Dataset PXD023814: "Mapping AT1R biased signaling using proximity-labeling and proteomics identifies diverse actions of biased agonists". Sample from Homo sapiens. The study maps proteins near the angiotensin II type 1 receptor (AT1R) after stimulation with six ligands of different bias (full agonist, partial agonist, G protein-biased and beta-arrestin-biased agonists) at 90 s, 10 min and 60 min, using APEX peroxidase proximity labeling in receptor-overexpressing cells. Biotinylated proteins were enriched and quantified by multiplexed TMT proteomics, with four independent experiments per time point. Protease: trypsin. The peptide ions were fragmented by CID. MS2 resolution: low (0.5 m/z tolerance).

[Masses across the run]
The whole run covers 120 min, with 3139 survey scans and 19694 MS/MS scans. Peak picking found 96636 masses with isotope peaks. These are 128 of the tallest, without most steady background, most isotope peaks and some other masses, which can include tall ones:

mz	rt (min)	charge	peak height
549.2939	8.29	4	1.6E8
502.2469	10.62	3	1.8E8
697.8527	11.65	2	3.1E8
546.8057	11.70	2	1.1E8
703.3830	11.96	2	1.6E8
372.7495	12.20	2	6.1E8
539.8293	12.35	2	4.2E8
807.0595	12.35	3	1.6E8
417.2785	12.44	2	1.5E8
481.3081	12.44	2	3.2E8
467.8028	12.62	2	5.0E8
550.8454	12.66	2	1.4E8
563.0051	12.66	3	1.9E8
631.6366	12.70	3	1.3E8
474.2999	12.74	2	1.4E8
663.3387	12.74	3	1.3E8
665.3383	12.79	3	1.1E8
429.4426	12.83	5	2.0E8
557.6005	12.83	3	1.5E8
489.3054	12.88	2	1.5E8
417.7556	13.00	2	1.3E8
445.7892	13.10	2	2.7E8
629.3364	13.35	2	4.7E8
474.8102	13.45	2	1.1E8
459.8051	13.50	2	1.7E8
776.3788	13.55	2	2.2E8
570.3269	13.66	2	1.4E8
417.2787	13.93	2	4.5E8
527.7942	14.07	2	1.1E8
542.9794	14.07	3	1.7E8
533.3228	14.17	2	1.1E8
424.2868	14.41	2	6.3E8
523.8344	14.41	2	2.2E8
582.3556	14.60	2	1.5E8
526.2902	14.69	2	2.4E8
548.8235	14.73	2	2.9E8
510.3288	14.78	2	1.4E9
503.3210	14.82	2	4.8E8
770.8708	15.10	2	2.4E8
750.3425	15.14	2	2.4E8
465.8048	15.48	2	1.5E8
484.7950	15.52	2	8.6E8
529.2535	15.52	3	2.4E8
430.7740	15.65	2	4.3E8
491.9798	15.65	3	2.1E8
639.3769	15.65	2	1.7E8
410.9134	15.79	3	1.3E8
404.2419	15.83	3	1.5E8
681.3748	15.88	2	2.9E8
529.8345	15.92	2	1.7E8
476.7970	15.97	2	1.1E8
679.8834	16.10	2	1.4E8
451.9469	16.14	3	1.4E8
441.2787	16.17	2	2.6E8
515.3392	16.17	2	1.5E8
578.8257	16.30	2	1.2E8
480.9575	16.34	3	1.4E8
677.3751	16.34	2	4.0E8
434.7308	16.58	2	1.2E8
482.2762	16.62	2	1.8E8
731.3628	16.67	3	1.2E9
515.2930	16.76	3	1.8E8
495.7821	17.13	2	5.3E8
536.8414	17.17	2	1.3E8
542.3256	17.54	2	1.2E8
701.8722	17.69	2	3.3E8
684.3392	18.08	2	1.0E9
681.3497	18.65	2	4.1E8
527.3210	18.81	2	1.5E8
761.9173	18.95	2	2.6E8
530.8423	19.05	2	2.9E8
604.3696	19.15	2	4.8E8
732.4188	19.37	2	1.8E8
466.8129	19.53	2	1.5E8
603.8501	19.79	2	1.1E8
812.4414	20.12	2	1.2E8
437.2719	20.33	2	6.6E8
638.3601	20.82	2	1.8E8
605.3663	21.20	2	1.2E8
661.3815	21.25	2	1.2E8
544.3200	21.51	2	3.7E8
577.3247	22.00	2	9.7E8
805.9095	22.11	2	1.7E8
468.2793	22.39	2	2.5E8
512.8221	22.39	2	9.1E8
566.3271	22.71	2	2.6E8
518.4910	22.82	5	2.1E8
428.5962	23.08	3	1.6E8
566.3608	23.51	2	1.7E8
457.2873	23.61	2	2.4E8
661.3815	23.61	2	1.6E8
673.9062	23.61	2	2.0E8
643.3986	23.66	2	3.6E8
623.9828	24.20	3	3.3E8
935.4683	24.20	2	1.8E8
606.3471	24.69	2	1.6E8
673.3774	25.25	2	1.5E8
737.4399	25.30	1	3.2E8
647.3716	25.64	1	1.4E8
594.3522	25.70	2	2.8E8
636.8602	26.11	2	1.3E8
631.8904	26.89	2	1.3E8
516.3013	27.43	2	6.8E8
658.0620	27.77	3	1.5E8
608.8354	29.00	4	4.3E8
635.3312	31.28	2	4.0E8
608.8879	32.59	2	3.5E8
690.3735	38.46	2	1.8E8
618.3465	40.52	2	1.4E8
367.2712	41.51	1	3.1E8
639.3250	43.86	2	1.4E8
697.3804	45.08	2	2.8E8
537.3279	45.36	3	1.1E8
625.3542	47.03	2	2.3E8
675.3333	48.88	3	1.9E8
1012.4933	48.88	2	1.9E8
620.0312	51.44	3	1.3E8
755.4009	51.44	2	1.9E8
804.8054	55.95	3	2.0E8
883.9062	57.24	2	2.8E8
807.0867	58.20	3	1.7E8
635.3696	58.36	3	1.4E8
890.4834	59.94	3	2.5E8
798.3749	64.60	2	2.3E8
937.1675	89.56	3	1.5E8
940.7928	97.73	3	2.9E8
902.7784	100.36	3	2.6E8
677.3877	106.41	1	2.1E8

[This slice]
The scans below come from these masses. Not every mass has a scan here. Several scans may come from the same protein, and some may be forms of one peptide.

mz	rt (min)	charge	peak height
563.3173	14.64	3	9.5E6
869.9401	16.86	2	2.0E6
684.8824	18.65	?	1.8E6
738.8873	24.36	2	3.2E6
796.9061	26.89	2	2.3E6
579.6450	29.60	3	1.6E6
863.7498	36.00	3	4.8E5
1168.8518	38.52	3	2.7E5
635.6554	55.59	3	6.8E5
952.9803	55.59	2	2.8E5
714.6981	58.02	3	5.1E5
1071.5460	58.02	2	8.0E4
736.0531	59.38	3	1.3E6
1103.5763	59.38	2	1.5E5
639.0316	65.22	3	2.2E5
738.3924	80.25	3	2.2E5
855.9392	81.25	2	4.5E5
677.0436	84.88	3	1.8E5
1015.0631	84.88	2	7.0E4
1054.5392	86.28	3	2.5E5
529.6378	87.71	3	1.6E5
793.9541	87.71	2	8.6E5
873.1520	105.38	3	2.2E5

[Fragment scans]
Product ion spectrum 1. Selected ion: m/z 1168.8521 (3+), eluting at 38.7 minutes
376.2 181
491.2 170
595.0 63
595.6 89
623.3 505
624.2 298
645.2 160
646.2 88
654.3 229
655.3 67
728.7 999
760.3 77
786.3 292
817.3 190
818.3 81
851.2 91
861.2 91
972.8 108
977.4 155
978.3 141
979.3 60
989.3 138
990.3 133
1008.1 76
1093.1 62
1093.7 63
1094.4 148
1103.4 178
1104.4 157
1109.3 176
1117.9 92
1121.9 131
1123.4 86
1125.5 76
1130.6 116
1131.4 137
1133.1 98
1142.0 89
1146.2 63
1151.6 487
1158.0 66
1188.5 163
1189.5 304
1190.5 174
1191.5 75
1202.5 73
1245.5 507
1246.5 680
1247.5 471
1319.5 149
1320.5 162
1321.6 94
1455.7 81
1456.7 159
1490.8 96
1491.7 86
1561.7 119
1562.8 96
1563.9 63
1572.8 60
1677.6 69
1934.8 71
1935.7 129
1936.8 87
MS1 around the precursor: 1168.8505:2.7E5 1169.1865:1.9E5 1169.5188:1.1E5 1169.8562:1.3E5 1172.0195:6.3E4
Peak labels: 376.2 y1+, 491.2 y2+, 654.3 y3+, 817.3 y4+, 977.4 y5+, 1188.5 y7+, 595.0 y7++, 1245.5 y8+, 623.3 y8++, 1455.7 y10+, 728.7 y10++, 972.8 y14++, 1008.1 y15++, 1093.7 y17++, 1158.0 y18++, 645.2 b5+, 760.3 b6+, 861.2 b7+, 989.3 b8+, 1103.4 b9+, 1319.5 b11+, 1561.7 b14+, 1934.8 b17+, 1130.6 b20++, 1121.9 b20-H2O++ or b20-NH3++, 646.2 b5+ iso1, 655.3 y3+ iso1, 818.3 y4+ iso1, 1104.4 b9+ iso1, 1562.8 b14+ iso1
Match: [+229.1629]-GDSGVDTQNSEGNADEEDPLGPNC[+57.0215]YYDK[+229.1629]
Confidence in the match: 0.99
Protein: Protein LSM14 homolog A (LSM14A, Q8ND56)

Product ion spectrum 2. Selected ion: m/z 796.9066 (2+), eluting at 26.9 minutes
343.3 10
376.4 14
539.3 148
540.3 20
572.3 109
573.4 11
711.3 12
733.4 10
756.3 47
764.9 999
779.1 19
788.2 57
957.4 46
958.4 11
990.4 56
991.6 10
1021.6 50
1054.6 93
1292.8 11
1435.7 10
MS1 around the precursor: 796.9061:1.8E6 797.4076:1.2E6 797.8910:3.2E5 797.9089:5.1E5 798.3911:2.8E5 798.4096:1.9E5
Peak labels: 376.4 y1+, 539.3 y2+, 1021.6 y6+, 343.3 b1+, 572.3 b3+, 1054.6 b7+, 540.3 y2+ iso1, 573.4 b3+ iso1
Match: [+229.1629]-LNDM[+15.9949]YGDYK[+229.1629]
Confidence in the match: 0.99
Protein: Monocarboxylate transporter 1 (SLC16A1, P53985)

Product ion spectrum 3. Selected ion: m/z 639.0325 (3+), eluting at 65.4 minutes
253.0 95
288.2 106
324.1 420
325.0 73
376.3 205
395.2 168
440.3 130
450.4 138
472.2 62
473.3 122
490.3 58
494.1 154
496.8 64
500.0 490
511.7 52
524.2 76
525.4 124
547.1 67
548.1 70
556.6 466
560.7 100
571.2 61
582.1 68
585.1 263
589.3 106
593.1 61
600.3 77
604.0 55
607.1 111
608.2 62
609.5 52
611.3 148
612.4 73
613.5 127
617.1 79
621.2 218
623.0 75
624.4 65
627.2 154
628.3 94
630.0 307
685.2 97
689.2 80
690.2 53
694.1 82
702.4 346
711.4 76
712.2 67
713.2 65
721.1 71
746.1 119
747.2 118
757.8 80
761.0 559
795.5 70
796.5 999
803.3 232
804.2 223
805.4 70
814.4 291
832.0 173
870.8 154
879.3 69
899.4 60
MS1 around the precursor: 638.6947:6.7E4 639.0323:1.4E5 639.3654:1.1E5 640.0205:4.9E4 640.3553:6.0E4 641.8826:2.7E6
Peak labels: 253.0 y2+, 324.1 y3+, 395.2 y4+, 494.1 y5+, 607.1 y6+, 694.1 y7+, 795.5 y8+, 472.2 b2+, 525.4 b9++, 560.7 b10++, 611.3 b11++, 711.4 b13++, 761.0 b14++, 796.5 b15++, 832.0 b16++, 589.3 y6-H2O+, 702.4 b13-H2O++
Match: [+229.1629]-ELPPAAAIGATSLVAAPH
Confidence in the match: 0.90
Protein: GTPase-activating protein and VPS9 domain-containing protein 1 (GAPVD1, Q14C86)

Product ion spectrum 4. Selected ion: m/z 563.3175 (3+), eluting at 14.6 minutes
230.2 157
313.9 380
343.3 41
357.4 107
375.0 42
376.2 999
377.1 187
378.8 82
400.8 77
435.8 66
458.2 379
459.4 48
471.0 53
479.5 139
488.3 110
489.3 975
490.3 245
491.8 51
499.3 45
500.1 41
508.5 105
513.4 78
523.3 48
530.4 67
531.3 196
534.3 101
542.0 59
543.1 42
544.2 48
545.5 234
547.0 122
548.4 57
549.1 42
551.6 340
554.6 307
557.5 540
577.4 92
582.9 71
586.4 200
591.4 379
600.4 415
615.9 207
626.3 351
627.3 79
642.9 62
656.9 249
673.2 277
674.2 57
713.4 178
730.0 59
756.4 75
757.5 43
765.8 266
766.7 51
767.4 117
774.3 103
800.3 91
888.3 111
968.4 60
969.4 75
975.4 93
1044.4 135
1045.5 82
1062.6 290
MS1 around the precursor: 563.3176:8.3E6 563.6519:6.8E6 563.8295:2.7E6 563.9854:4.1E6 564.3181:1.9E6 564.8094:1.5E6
Peak labels: 376.2 y1+, 489.3 y2+, 626.3 y3+, 313.9 y3++, 713.4 y4+, 357.4 y4++, 800.3 y5+, 400.8 y5++, 508.5 y7++, 615.9 y9++, 343.3 b1+, 458.2 b2+, 774.3 b5+, 888.3 b6+, 975.4 b7+, 488.3 b7++, 1062.6 b8+, 600.4 b9++, 656.9 b10++, 499.3 y7-H2O++, 756.4 b5-H2O+, 378.8 b5-H2O++, 435.8 b6-H2O++, 591.4 b9-H2O++, 673.2 b4+ or y10++, 557.5 prec-H2O+++, 377.1 y1+ iso1, 459.4 b2+ iso1, 490.3 y2+ iso1, 627.3 y3+ iso1, 757.5 b5-H2O+ iso1
Match: [+229.1629]-IDSQTNSSHLK[+229.1629]
Confidence in the match: 0.99
Protein: Receptor-type tyrosine-protein phosphatase kappa (PTPRK, Q15262)

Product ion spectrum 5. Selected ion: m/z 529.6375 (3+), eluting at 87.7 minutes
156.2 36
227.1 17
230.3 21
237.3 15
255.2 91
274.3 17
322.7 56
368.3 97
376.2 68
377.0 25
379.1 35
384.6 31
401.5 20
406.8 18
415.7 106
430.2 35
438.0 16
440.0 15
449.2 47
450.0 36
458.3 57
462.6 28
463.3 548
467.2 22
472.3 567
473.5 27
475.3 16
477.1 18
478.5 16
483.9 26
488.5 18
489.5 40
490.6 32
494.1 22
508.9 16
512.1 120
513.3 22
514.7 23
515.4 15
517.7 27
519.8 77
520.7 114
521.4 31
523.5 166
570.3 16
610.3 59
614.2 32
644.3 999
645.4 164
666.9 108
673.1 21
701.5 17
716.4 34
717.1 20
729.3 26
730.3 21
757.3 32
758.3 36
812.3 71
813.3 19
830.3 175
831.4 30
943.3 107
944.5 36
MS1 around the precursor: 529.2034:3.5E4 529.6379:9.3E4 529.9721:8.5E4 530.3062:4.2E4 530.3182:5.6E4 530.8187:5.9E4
Peak labels: 156.2 y1+, 255.2 y2+, 368.3 y3+, 644.3 y5+, 322.7 y5++, 757.3 y6+, 379.1 y6++, 614.2 b4+, 729.3 b5+, 830.3 b6+, 415.7 b6++, 943.3 b7+, 472.3 b7++, 610.3 b9++, 666.9 b10++, 716.4 b11++, 463.3 b7-H2O++, 523.5 prec-H2O+++, 645.4 y5+ iso1, 831.4 b6+ iso1
Match: [+229.1629]-VDIGDTIIYLVH
Confidence in the match: 0.99
Protein: Leucine--tRNA ligase, cytoplasmic (LARS1, Q9P2J5)

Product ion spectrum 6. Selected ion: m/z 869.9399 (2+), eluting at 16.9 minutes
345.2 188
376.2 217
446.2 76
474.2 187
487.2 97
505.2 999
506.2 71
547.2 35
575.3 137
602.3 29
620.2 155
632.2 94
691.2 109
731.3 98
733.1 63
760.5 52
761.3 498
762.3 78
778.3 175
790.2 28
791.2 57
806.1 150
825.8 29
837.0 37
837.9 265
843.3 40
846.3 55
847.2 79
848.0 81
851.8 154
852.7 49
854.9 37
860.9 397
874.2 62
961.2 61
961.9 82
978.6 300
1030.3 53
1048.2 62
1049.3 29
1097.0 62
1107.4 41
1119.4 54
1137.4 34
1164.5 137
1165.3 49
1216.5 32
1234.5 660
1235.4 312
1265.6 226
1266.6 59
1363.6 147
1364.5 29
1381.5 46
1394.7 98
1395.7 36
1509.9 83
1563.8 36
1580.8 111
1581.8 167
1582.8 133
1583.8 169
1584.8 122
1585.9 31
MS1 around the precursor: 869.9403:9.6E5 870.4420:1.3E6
Peak labels: 376.2 y1+, 505.2 y2+, 620.2 y3+, 691.2 y4+, 778.3 y5+, 978.6 y7+, 1107.4 y8+, 1164.5 y9+, 1265.6 y10+, 1394.7 y11+, 345.2 b1+, 474.2 b2+, 575.3 b3+, 632.2 b4+, 761.3 b5+, 874.2 b6+, 1119.4 b9+, 1234.5 b10+, 1363.6 b11+, 487.2 y2-H2O+, 602.3 y3-H2O+, 1030.3 b8-H2O+, 1216.5 b10-H2O+, 446.2 a2+, 547.2 a3+, 846.3 a6+, 860.9 prec-H2O++, 506.2 y2+ iso1, 762.3 b5+ iso1, 1165.3 y9+ iso1, 1235.4 b10+ iso1, 1266.6 y10+ iso1, 1364.5 b11+ iso1, 1395.7 y11+ iso1
Match: [+229.1629]-DETGELSSADEK[+229.1629]
Confidence in the match: 0.99
Protein: Regulator of nonsense transcripts 1 (UPF1, Q92900)

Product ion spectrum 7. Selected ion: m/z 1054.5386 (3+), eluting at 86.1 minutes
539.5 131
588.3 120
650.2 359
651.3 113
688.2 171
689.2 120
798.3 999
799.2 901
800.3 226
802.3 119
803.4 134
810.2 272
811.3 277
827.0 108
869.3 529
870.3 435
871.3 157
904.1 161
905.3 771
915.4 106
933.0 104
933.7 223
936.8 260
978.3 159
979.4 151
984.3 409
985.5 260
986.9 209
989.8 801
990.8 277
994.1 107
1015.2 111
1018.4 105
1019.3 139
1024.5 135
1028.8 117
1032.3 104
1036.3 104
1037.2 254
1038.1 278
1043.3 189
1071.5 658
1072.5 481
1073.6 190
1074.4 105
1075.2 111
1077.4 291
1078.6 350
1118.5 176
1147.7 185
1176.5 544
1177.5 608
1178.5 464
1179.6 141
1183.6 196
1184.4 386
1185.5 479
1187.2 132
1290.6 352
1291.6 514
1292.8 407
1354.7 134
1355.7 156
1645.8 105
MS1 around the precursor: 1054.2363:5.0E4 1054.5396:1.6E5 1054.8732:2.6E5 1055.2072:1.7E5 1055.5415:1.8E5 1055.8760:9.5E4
Peak labels: 588.3 y5+, 798.3 y7+, 869.3 y8+, 984.3 y9+, 1071.5 y10+, 1184.4 y11+, 1354.7 y13+, 1645.8 y15+, 936.8 y17++, 1043.3 y19++, 650.2 b3+, 810.2 b4+, 978.3 b6+, 1077.4 b7+, 1290.6 b9+, 933.0 b14++, 989.8 b15++, 1176.5 y22++ or b8+, 651.3 b3+ iso1, 985.5 y9+ iso1, 1072.5 y10+ iso1
Match: [+229.1629]-C[+57.0215]FIC[+57.0215]PAVVNPEQYGIISDAPINEVAR
Confidence in the match: 0.99
Protein: GTPase-activating protein and VPS9 domain-containing protein 1 (GAPVD1, Q14C86)

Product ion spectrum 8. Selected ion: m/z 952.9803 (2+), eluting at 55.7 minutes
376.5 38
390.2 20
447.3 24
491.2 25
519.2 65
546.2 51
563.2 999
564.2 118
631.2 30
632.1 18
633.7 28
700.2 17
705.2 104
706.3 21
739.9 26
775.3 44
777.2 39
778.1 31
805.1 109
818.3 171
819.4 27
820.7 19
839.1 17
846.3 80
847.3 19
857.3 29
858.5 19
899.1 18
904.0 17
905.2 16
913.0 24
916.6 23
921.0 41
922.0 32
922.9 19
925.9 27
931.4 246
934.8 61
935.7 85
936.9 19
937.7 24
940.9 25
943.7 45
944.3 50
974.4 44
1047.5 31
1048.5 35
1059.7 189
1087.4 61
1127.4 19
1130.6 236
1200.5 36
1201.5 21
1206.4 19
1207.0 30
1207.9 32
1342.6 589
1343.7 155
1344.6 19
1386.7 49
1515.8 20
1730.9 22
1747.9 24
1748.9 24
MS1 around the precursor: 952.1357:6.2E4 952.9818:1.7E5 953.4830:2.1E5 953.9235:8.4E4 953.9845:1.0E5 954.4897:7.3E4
Peak labels: 563.2 y4+, 775.3 y6+, 846.3 y7+, 974.4 y8+, 1087.4 y9+, 1200.5 y10+, 1386.7 y11+, 1515.8 y12+, 390.2 b1+, 519.2 b2+, 705.2 b3+, 818.3 b4+, 931.4 b5+, 1130.6 b7+, 1342.6 b9+, 546.2 y4-NH3+, 491.2 a2+, 564.2 y4+ iso1, 706.3 b3+ iso1, 819.4 b4+ iso1, 847.3 y7+ iso1, 1201.5 y10+ iso1, 1343.7 b9+ iso1
Match: [+229.1629]-C[+57.0215]EWLIQAPDPYQR
Confidence in the match: 0.99
Protein: Neuropilin-1 (NRP1, O14786)

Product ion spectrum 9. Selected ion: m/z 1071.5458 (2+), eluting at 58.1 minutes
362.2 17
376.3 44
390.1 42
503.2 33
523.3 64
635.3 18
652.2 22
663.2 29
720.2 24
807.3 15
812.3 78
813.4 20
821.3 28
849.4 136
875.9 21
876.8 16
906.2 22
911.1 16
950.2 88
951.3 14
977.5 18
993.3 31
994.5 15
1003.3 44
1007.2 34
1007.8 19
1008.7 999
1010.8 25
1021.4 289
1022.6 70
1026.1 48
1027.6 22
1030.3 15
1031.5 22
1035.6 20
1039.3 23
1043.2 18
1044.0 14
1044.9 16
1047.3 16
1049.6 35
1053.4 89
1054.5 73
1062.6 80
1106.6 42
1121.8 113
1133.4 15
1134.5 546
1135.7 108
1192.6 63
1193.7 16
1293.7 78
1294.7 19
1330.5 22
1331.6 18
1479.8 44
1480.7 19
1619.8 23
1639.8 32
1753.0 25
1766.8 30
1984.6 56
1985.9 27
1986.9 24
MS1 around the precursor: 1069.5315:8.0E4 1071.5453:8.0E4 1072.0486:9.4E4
Peak labels: 376.3 y1+, 523.3 y2+, 652.2 y3+, 812.3 y4+, 1008.7 y6+, 1121.8 y7+, 1192.6 y8+, 1293.7 y9+, 1479.8 y11+, 1639.8 y12+, 1753.0 y13+, 390.1 b1+, 503.2 b2+, 663.2 b3+, 720.2 b4+, 849.4 b5+, 950.2 b6+, 1021.4 b7+, 1134.5 b8+, 1330.5 b10+, 1619.8 b12+, 1766.8 b13+, 1003.3 b7-H2O+, 362.2 a1+, 821.3 a5+, 1106.6 a8+, 1062.6 prec-H2O++, 813.4 y4+ iso1, 951.3 b6+ iso1, 1022.6 b7+ iso1, 1193.7 y8+ iso1, 1294.7 y9+ iso1, 1331.6 b10+ iso1, 1480.7 y11+ iso1
Match: [+229.1629]-C[+57.0215]LC[+57.0215]GETAIPVC[+57.0215]EFK[+229.1629]
Confidence in the match: 0.99
Protein: Receptor-type tyrosine-protein phosphatase kappa (PTPRK, Q15262)

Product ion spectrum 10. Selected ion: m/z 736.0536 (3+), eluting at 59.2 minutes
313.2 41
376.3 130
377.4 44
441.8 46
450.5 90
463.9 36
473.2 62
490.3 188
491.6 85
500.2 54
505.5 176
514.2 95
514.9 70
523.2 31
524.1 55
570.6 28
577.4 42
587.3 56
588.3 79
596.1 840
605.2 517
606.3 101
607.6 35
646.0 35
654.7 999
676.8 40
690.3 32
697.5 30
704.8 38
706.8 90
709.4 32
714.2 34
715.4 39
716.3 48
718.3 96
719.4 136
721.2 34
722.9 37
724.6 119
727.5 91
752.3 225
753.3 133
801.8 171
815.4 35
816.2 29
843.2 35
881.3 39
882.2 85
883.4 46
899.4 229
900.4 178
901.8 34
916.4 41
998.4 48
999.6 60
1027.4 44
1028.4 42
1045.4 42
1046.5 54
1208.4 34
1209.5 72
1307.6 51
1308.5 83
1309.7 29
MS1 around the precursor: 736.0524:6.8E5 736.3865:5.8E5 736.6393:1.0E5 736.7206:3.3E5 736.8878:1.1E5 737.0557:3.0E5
Peak labels: 376.3 y1+, 490.3 y2+, 605.2 y3+, 752.3 y4+, 899.4 y5+, 450.5 y5++, 998.4 y6+, 715.4 b4+, 843.2 b5+, 1045.4 b7+, 523.2 b7++, 1208.4 b8+, 1307.6 b9+, 654.7 b9++, 587.3 y3-H2O+, 588.3 y3-NH3+, 882.2 y5-NH3+, 1027.4 b7-H2O+, 514.2 b7-H2O++, 596.1 b8-H2O++, 801.8 b11++ or y11-H2O++, 377.4 y1+ iso1, 606.3 y3+ iso1, 753.3 y4+ iso1, 883.4 y5-NH3+ iso1
Match: [+229.1629]-IQDEQTTYVFFDNK[+229.1629]
Confidence in the match: 0.99
Protein: Junctional adhesion molecule C (JAM3, Q9BX67)

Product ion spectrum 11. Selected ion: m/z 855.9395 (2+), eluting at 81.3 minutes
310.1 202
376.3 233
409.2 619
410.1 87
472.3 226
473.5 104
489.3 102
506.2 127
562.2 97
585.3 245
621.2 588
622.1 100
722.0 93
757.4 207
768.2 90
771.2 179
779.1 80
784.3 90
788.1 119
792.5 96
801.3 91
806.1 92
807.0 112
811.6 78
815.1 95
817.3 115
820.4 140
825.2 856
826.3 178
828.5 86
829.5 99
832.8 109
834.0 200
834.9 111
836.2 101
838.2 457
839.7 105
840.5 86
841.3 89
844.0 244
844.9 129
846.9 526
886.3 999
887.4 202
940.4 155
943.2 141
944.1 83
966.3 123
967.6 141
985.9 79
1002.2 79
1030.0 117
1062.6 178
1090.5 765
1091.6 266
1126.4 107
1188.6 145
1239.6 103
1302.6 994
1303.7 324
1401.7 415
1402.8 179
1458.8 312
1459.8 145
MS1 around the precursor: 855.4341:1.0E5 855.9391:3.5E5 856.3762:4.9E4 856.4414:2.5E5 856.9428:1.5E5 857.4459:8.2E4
Peak labels: 310.1 y3+, 409.2 y4+, 621.2 y6+, 768.2 y7+, 825.2 y8+, 940.4 y9+, 1126.4 y10+, 1239.6 y11+, 472.3 b2+, 585.3 b3+, 771.2 b4+, 886.3 b5+, 1090.5 b7+, 1302.6 b9+, 1401.7 b10+, 1458.8 b11+, 506.2 y5-H2O+, 846.9 prec-H2O++, 410.1 y4+ iso1, 622.1 y6+ iso1, 826.3 y8+ iso1, 887.4 b5+ iso1, 1091.6 b7+ iso1, 1303.7 b9+ iso1, 1402.8 b10+ iso1, 1459.8 b11+ iso1
Match: [+229.1629]-LEIWDGFPDVGPH
Confidence in the match: 0.99
Protein: Neuropilin-1 (NRP1, O14786)

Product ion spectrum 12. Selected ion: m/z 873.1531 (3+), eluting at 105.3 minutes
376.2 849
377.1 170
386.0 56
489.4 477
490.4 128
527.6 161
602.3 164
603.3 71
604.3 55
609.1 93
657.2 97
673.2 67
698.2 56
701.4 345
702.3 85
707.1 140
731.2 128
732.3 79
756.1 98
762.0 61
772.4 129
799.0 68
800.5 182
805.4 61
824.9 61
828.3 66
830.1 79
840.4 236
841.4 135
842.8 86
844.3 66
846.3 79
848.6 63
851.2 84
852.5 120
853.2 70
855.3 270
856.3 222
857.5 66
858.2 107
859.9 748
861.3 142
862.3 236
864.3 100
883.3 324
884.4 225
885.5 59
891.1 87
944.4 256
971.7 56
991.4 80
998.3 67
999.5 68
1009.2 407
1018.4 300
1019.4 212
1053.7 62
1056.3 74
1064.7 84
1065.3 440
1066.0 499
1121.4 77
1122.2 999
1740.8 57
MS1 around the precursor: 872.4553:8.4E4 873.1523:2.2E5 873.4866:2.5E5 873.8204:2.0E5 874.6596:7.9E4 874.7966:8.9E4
Peak labels: 376.2 y1+, 489.4 y2+, 602.3 y3+, 991.4 y6+, 800.5 y12++, 858.2 y13++, 701.4 b5+, 1018.4 b8+, 707.1 b12++, 756.1 b13++, 944.4 b16++, 1065.3 b18++, 1121.4 b19++, 861.3 b15-H2O++, 999.5 b17-H2O++, 377.1 y1+ iso1, 490.4 y2+ iso1, 702.3 b5+ iso1, 1019.4 b8+ iso1
Match: [+229.1629]-ALLSSSDDPPAEVDIFELLK[+229.1629]
Confidence in the match: 0.99
Protein: TBC1 domain family member 9B (TBC1D9B, Q66K14)

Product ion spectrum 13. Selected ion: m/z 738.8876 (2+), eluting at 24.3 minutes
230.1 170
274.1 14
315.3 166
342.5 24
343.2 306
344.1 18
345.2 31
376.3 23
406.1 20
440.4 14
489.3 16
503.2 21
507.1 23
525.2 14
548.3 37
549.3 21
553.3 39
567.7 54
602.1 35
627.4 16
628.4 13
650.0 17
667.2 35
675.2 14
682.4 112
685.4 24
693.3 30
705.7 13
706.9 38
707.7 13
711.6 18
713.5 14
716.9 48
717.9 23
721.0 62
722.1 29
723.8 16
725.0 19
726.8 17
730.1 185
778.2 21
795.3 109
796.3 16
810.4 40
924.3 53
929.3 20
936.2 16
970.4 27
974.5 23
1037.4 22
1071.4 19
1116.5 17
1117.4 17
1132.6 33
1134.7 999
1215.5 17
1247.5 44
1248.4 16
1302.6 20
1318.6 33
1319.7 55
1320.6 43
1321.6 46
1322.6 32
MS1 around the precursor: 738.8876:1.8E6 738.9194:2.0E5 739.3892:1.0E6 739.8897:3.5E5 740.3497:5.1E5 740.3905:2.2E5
Peak labels: 406.1 y4+, 507.1 y5+, 667.2 y6+, 795.3 y7+, 924.3 y8+, 1037.4 y9+, 1134.7 y10+, 567.7 y10++, 343.2 b1+, 553.3 b3+, 682.4 b4+, 810.4 b5+, 970.4 b6+, 1302.6 b10+, 778.2 y7-NH3+, 315.3 a1+, 730.1 prec-H2O++, 796.3 y7+ iso1
Match: [+229.1629]-LPLEQC[+57.0215]TGSSR
Confidence in the match: 0.99
Protein: Cadherin EGF LAG seven-pass G-type receptor 2 (CELSR2, Q9HCU4)

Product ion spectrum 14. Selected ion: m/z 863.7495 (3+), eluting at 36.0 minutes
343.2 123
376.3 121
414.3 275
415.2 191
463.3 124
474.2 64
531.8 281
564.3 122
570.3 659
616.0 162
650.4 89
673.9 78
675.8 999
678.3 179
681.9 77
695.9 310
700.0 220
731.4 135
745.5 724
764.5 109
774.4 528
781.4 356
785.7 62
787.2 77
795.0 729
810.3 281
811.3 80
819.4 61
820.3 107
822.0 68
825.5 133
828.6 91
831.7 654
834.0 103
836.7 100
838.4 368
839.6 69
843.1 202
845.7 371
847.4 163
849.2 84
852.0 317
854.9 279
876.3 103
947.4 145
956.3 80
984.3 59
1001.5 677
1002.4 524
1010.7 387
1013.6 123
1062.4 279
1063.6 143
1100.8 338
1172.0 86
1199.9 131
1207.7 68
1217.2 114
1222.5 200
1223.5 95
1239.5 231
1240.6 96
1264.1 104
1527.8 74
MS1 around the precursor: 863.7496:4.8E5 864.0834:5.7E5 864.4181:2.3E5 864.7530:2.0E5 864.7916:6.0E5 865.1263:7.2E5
Peak labels: 376.3 y1+, 463.3 y2+, 564.3 y3+, 678.3 y4+, 838.4 y5+, 1001.5 y6+, 1527.8 y11+, 764.5 y11++, 822.0 y12++, 810.3 b5+, 947.4 b6+, 474.2 b6++, 1062.4 b7+, 531.8 b7++, 616.0 b9++, 695.9 b10++, 745.5 b11++, 795.0 b12++, 876.3 b13++, 956.3 b14++, 1013.6 b15++, 820.3 y5-H2O+, 984.3 y6-NH3+, 785.7 b12-H2O++, 811.3 b5+ iso1, 1002.4 y6+ iso1, 1063.6 b7+ iso1
Match: [+229.1629]-SYC[+57.0215]GIHDPAC[+57.0215]VVYC[+57.0215]NTSK[+229.1629]
Confidence in the match: 0.99
Protein: Regulator of nonsense transcripts 1 (UPF1, Q92900)

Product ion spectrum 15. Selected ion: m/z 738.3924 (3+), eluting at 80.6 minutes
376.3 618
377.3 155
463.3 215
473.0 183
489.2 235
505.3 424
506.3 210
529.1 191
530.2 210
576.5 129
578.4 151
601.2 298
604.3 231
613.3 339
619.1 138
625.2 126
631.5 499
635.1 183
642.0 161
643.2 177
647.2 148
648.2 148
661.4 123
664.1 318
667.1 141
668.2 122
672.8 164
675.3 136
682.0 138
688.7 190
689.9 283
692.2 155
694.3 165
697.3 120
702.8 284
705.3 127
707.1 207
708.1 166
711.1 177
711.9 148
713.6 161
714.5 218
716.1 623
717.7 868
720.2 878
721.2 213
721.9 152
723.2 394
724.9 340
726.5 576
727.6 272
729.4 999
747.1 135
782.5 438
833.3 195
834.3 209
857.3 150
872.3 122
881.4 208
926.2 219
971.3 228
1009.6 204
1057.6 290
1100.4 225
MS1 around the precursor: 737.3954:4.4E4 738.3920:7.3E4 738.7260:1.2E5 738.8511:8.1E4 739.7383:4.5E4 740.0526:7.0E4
Peak labels: 782.5 y6+, 881.4 y7+, 1009.6 y8+, 505.3 y8++, 631.5 b3+, 1057.6 b7+, 667.1 b9++
Match: [+229.1629]-C[+57.0215]QLPESIFQVDELLHR
Confidence in the match: 0.98
Protein: E3 ISG15--protein ligase HERC5 (HERC5, Q9UII4)

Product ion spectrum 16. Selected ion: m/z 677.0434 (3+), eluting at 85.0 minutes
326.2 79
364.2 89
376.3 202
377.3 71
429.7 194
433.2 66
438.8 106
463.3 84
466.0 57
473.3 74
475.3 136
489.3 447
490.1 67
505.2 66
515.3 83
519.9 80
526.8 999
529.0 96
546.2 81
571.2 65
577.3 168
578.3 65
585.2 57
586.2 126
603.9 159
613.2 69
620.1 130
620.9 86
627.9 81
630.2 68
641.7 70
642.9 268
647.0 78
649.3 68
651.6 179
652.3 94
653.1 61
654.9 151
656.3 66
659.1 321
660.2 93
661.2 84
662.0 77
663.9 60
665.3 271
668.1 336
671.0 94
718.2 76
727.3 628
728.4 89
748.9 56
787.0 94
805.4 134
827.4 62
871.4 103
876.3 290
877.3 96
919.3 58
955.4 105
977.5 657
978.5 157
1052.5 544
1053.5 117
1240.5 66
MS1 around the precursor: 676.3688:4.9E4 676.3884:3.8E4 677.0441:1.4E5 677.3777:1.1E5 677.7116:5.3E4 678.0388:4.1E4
Peak labels: 515.3 y4+, 630.2 y5+, 727.3 y6+, 364.2 y6++, 955.4 y8+, 1052.5 y9+, 526.8 y9++, 577.3 y10++, 656.3 y12++, 571.2 b3+, 718.2 b4+, 805.4 b5+, 876.3 b6+, 438.8 b6++, 977.5 b7+, 489.3 b7++, 652.3 b10++, 871.4 b14++, 603.9 y11-H2O++, 586.2 b9-H2O++, 642.9 b10-H2O++, 748.9 b12-H2O++, 671.0 prec-H2O+++, 728.4 y6+ iso1, 877.3 b6+ iso1, 978.5 b7+ iso1, 1053.5 y9+ iso1
Match: [+229.1629]-ILDFSATPDLPDQVLR
Confidence in the match: 0.99
Protein: Rap guanine nucleotide exchange factor 2 (RAPGEF2, Q9Y4G8)

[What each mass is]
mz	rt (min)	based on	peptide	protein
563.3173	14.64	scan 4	[+229.1629]-IDSQTNSSHLK[+229.1629]	PTPRK
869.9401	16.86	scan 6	[+229.1629]-DETGELSSADEK[+229.1629]	UPF1
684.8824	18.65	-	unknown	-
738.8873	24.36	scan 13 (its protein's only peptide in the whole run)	[+229.1629]-LPLEQC[+57.0215]TGSSR	CELSR2 (rests on one peptide)
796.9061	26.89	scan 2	[+229.1629]-LNDM[+15.9949]YGDYK[+229.1629]	SLC16A1
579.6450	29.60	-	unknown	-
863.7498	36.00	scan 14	[+229.1629]-SYC[+57.0215]GIHDPAC[+57.0215]VVYC[+57.0215]NTSK[+229.1629]	UPF1
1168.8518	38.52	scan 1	[+229.1629]-GDSGVDTQNSEGNADEEDPLGPNC[+57.0215]YYDK[+229.1629]	LSM14A
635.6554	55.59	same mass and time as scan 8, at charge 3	[+229.1629]-C[+57.0215]EWLIQAPDPYQR	NRP1
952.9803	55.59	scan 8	[+229.1629]-C[+57.0215]EWLIQAPDPYQR	NRP1
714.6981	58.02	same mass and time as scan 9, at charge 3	[+229.1629]-C[+57.0215]LC[+57.0215]GETAIPVC[+57.0215]EFK[+229.1629]	PTPRK
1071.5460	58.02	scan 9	[+229.1629]-C[+57.0215]LC[+57.0215]GETAIPVC[+57.0215]EFK[+229.1629]	PTPRK
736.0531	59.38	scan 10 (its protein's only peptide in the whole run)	[+229.1629]-IQDEQTTYVFFDNK[+229.1629]	JAM3 (rests on one peptide)
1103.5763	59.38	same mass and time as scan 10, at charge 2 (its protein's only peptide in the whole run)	[+229.1629]-IQDEQTTYVFFDNK[+229.1629]	JAM3 (rests on one peptide)
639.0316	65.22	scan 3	[+229.1629]-ELPPAAAIGATSLVAAPH	GAPVD1
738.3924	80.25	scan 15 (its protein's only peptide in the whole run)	[+229.1629]-C[+57.0215]QLPESIFQVDELLHR	HERC5 (rests on one peptide)
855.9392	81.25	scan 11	[+229.1629]-LEIWDGFPDVGPH	NRP1
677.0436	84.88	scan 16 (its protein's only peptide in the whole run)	[+229.1629]-ILDFSATPDLPDQVLR	RAPGEF2 (rests on one peptide)
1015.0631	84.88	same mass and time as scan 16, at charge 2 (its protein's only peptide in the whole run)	[+229.1629]-ILDFSATPDLPDQVLR	RAPGEF2 (rests on one peptide)
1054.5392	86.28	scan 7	[+229.1629]-C[+57.0215]FIC[+57.0215]PAVVNPEQYGIISDAPINEVAR	GAPVD1
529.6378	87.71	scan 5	[+229.1629]-VDIGDTIIYLVH	LARS1
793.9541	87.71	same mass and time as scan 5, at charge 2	[+229.1629]-VDIGDTIIYLVH	LARS1
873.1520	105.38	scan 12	[+229.1629]-ALLSSSDDPPAEVDIFELLK[+229.1629]	TBC1D9B

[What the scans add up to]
- Scans 3 and 7: 2 peptides of GTPase-activating protein and VPS9 domain-containing protein 1 (GAPVD1, Q14C86). These scans cover residues 313-338 and 928-945 of its 1478 residues.
- Scans 4 and 9: 2 peptides of Receptor-type tyrosine-protein phosphatase kappa (PTPRK, Q15262). These scans cover residues 1142-1155 and 1164-1174 of its 1439 residues.
- Scans 6 and 14: 2 peptides of Regulator of nonsense transcripts 1 (UPF1, Q92900). These scans cover residues 124-141 and 593-604 of its 1129 residues.
- Scans 8 and 11: 2 peptides of Neuropilin-1 (NRP1, O14786). These scans cover residues 54-66 and 211-223 of its 923 residues.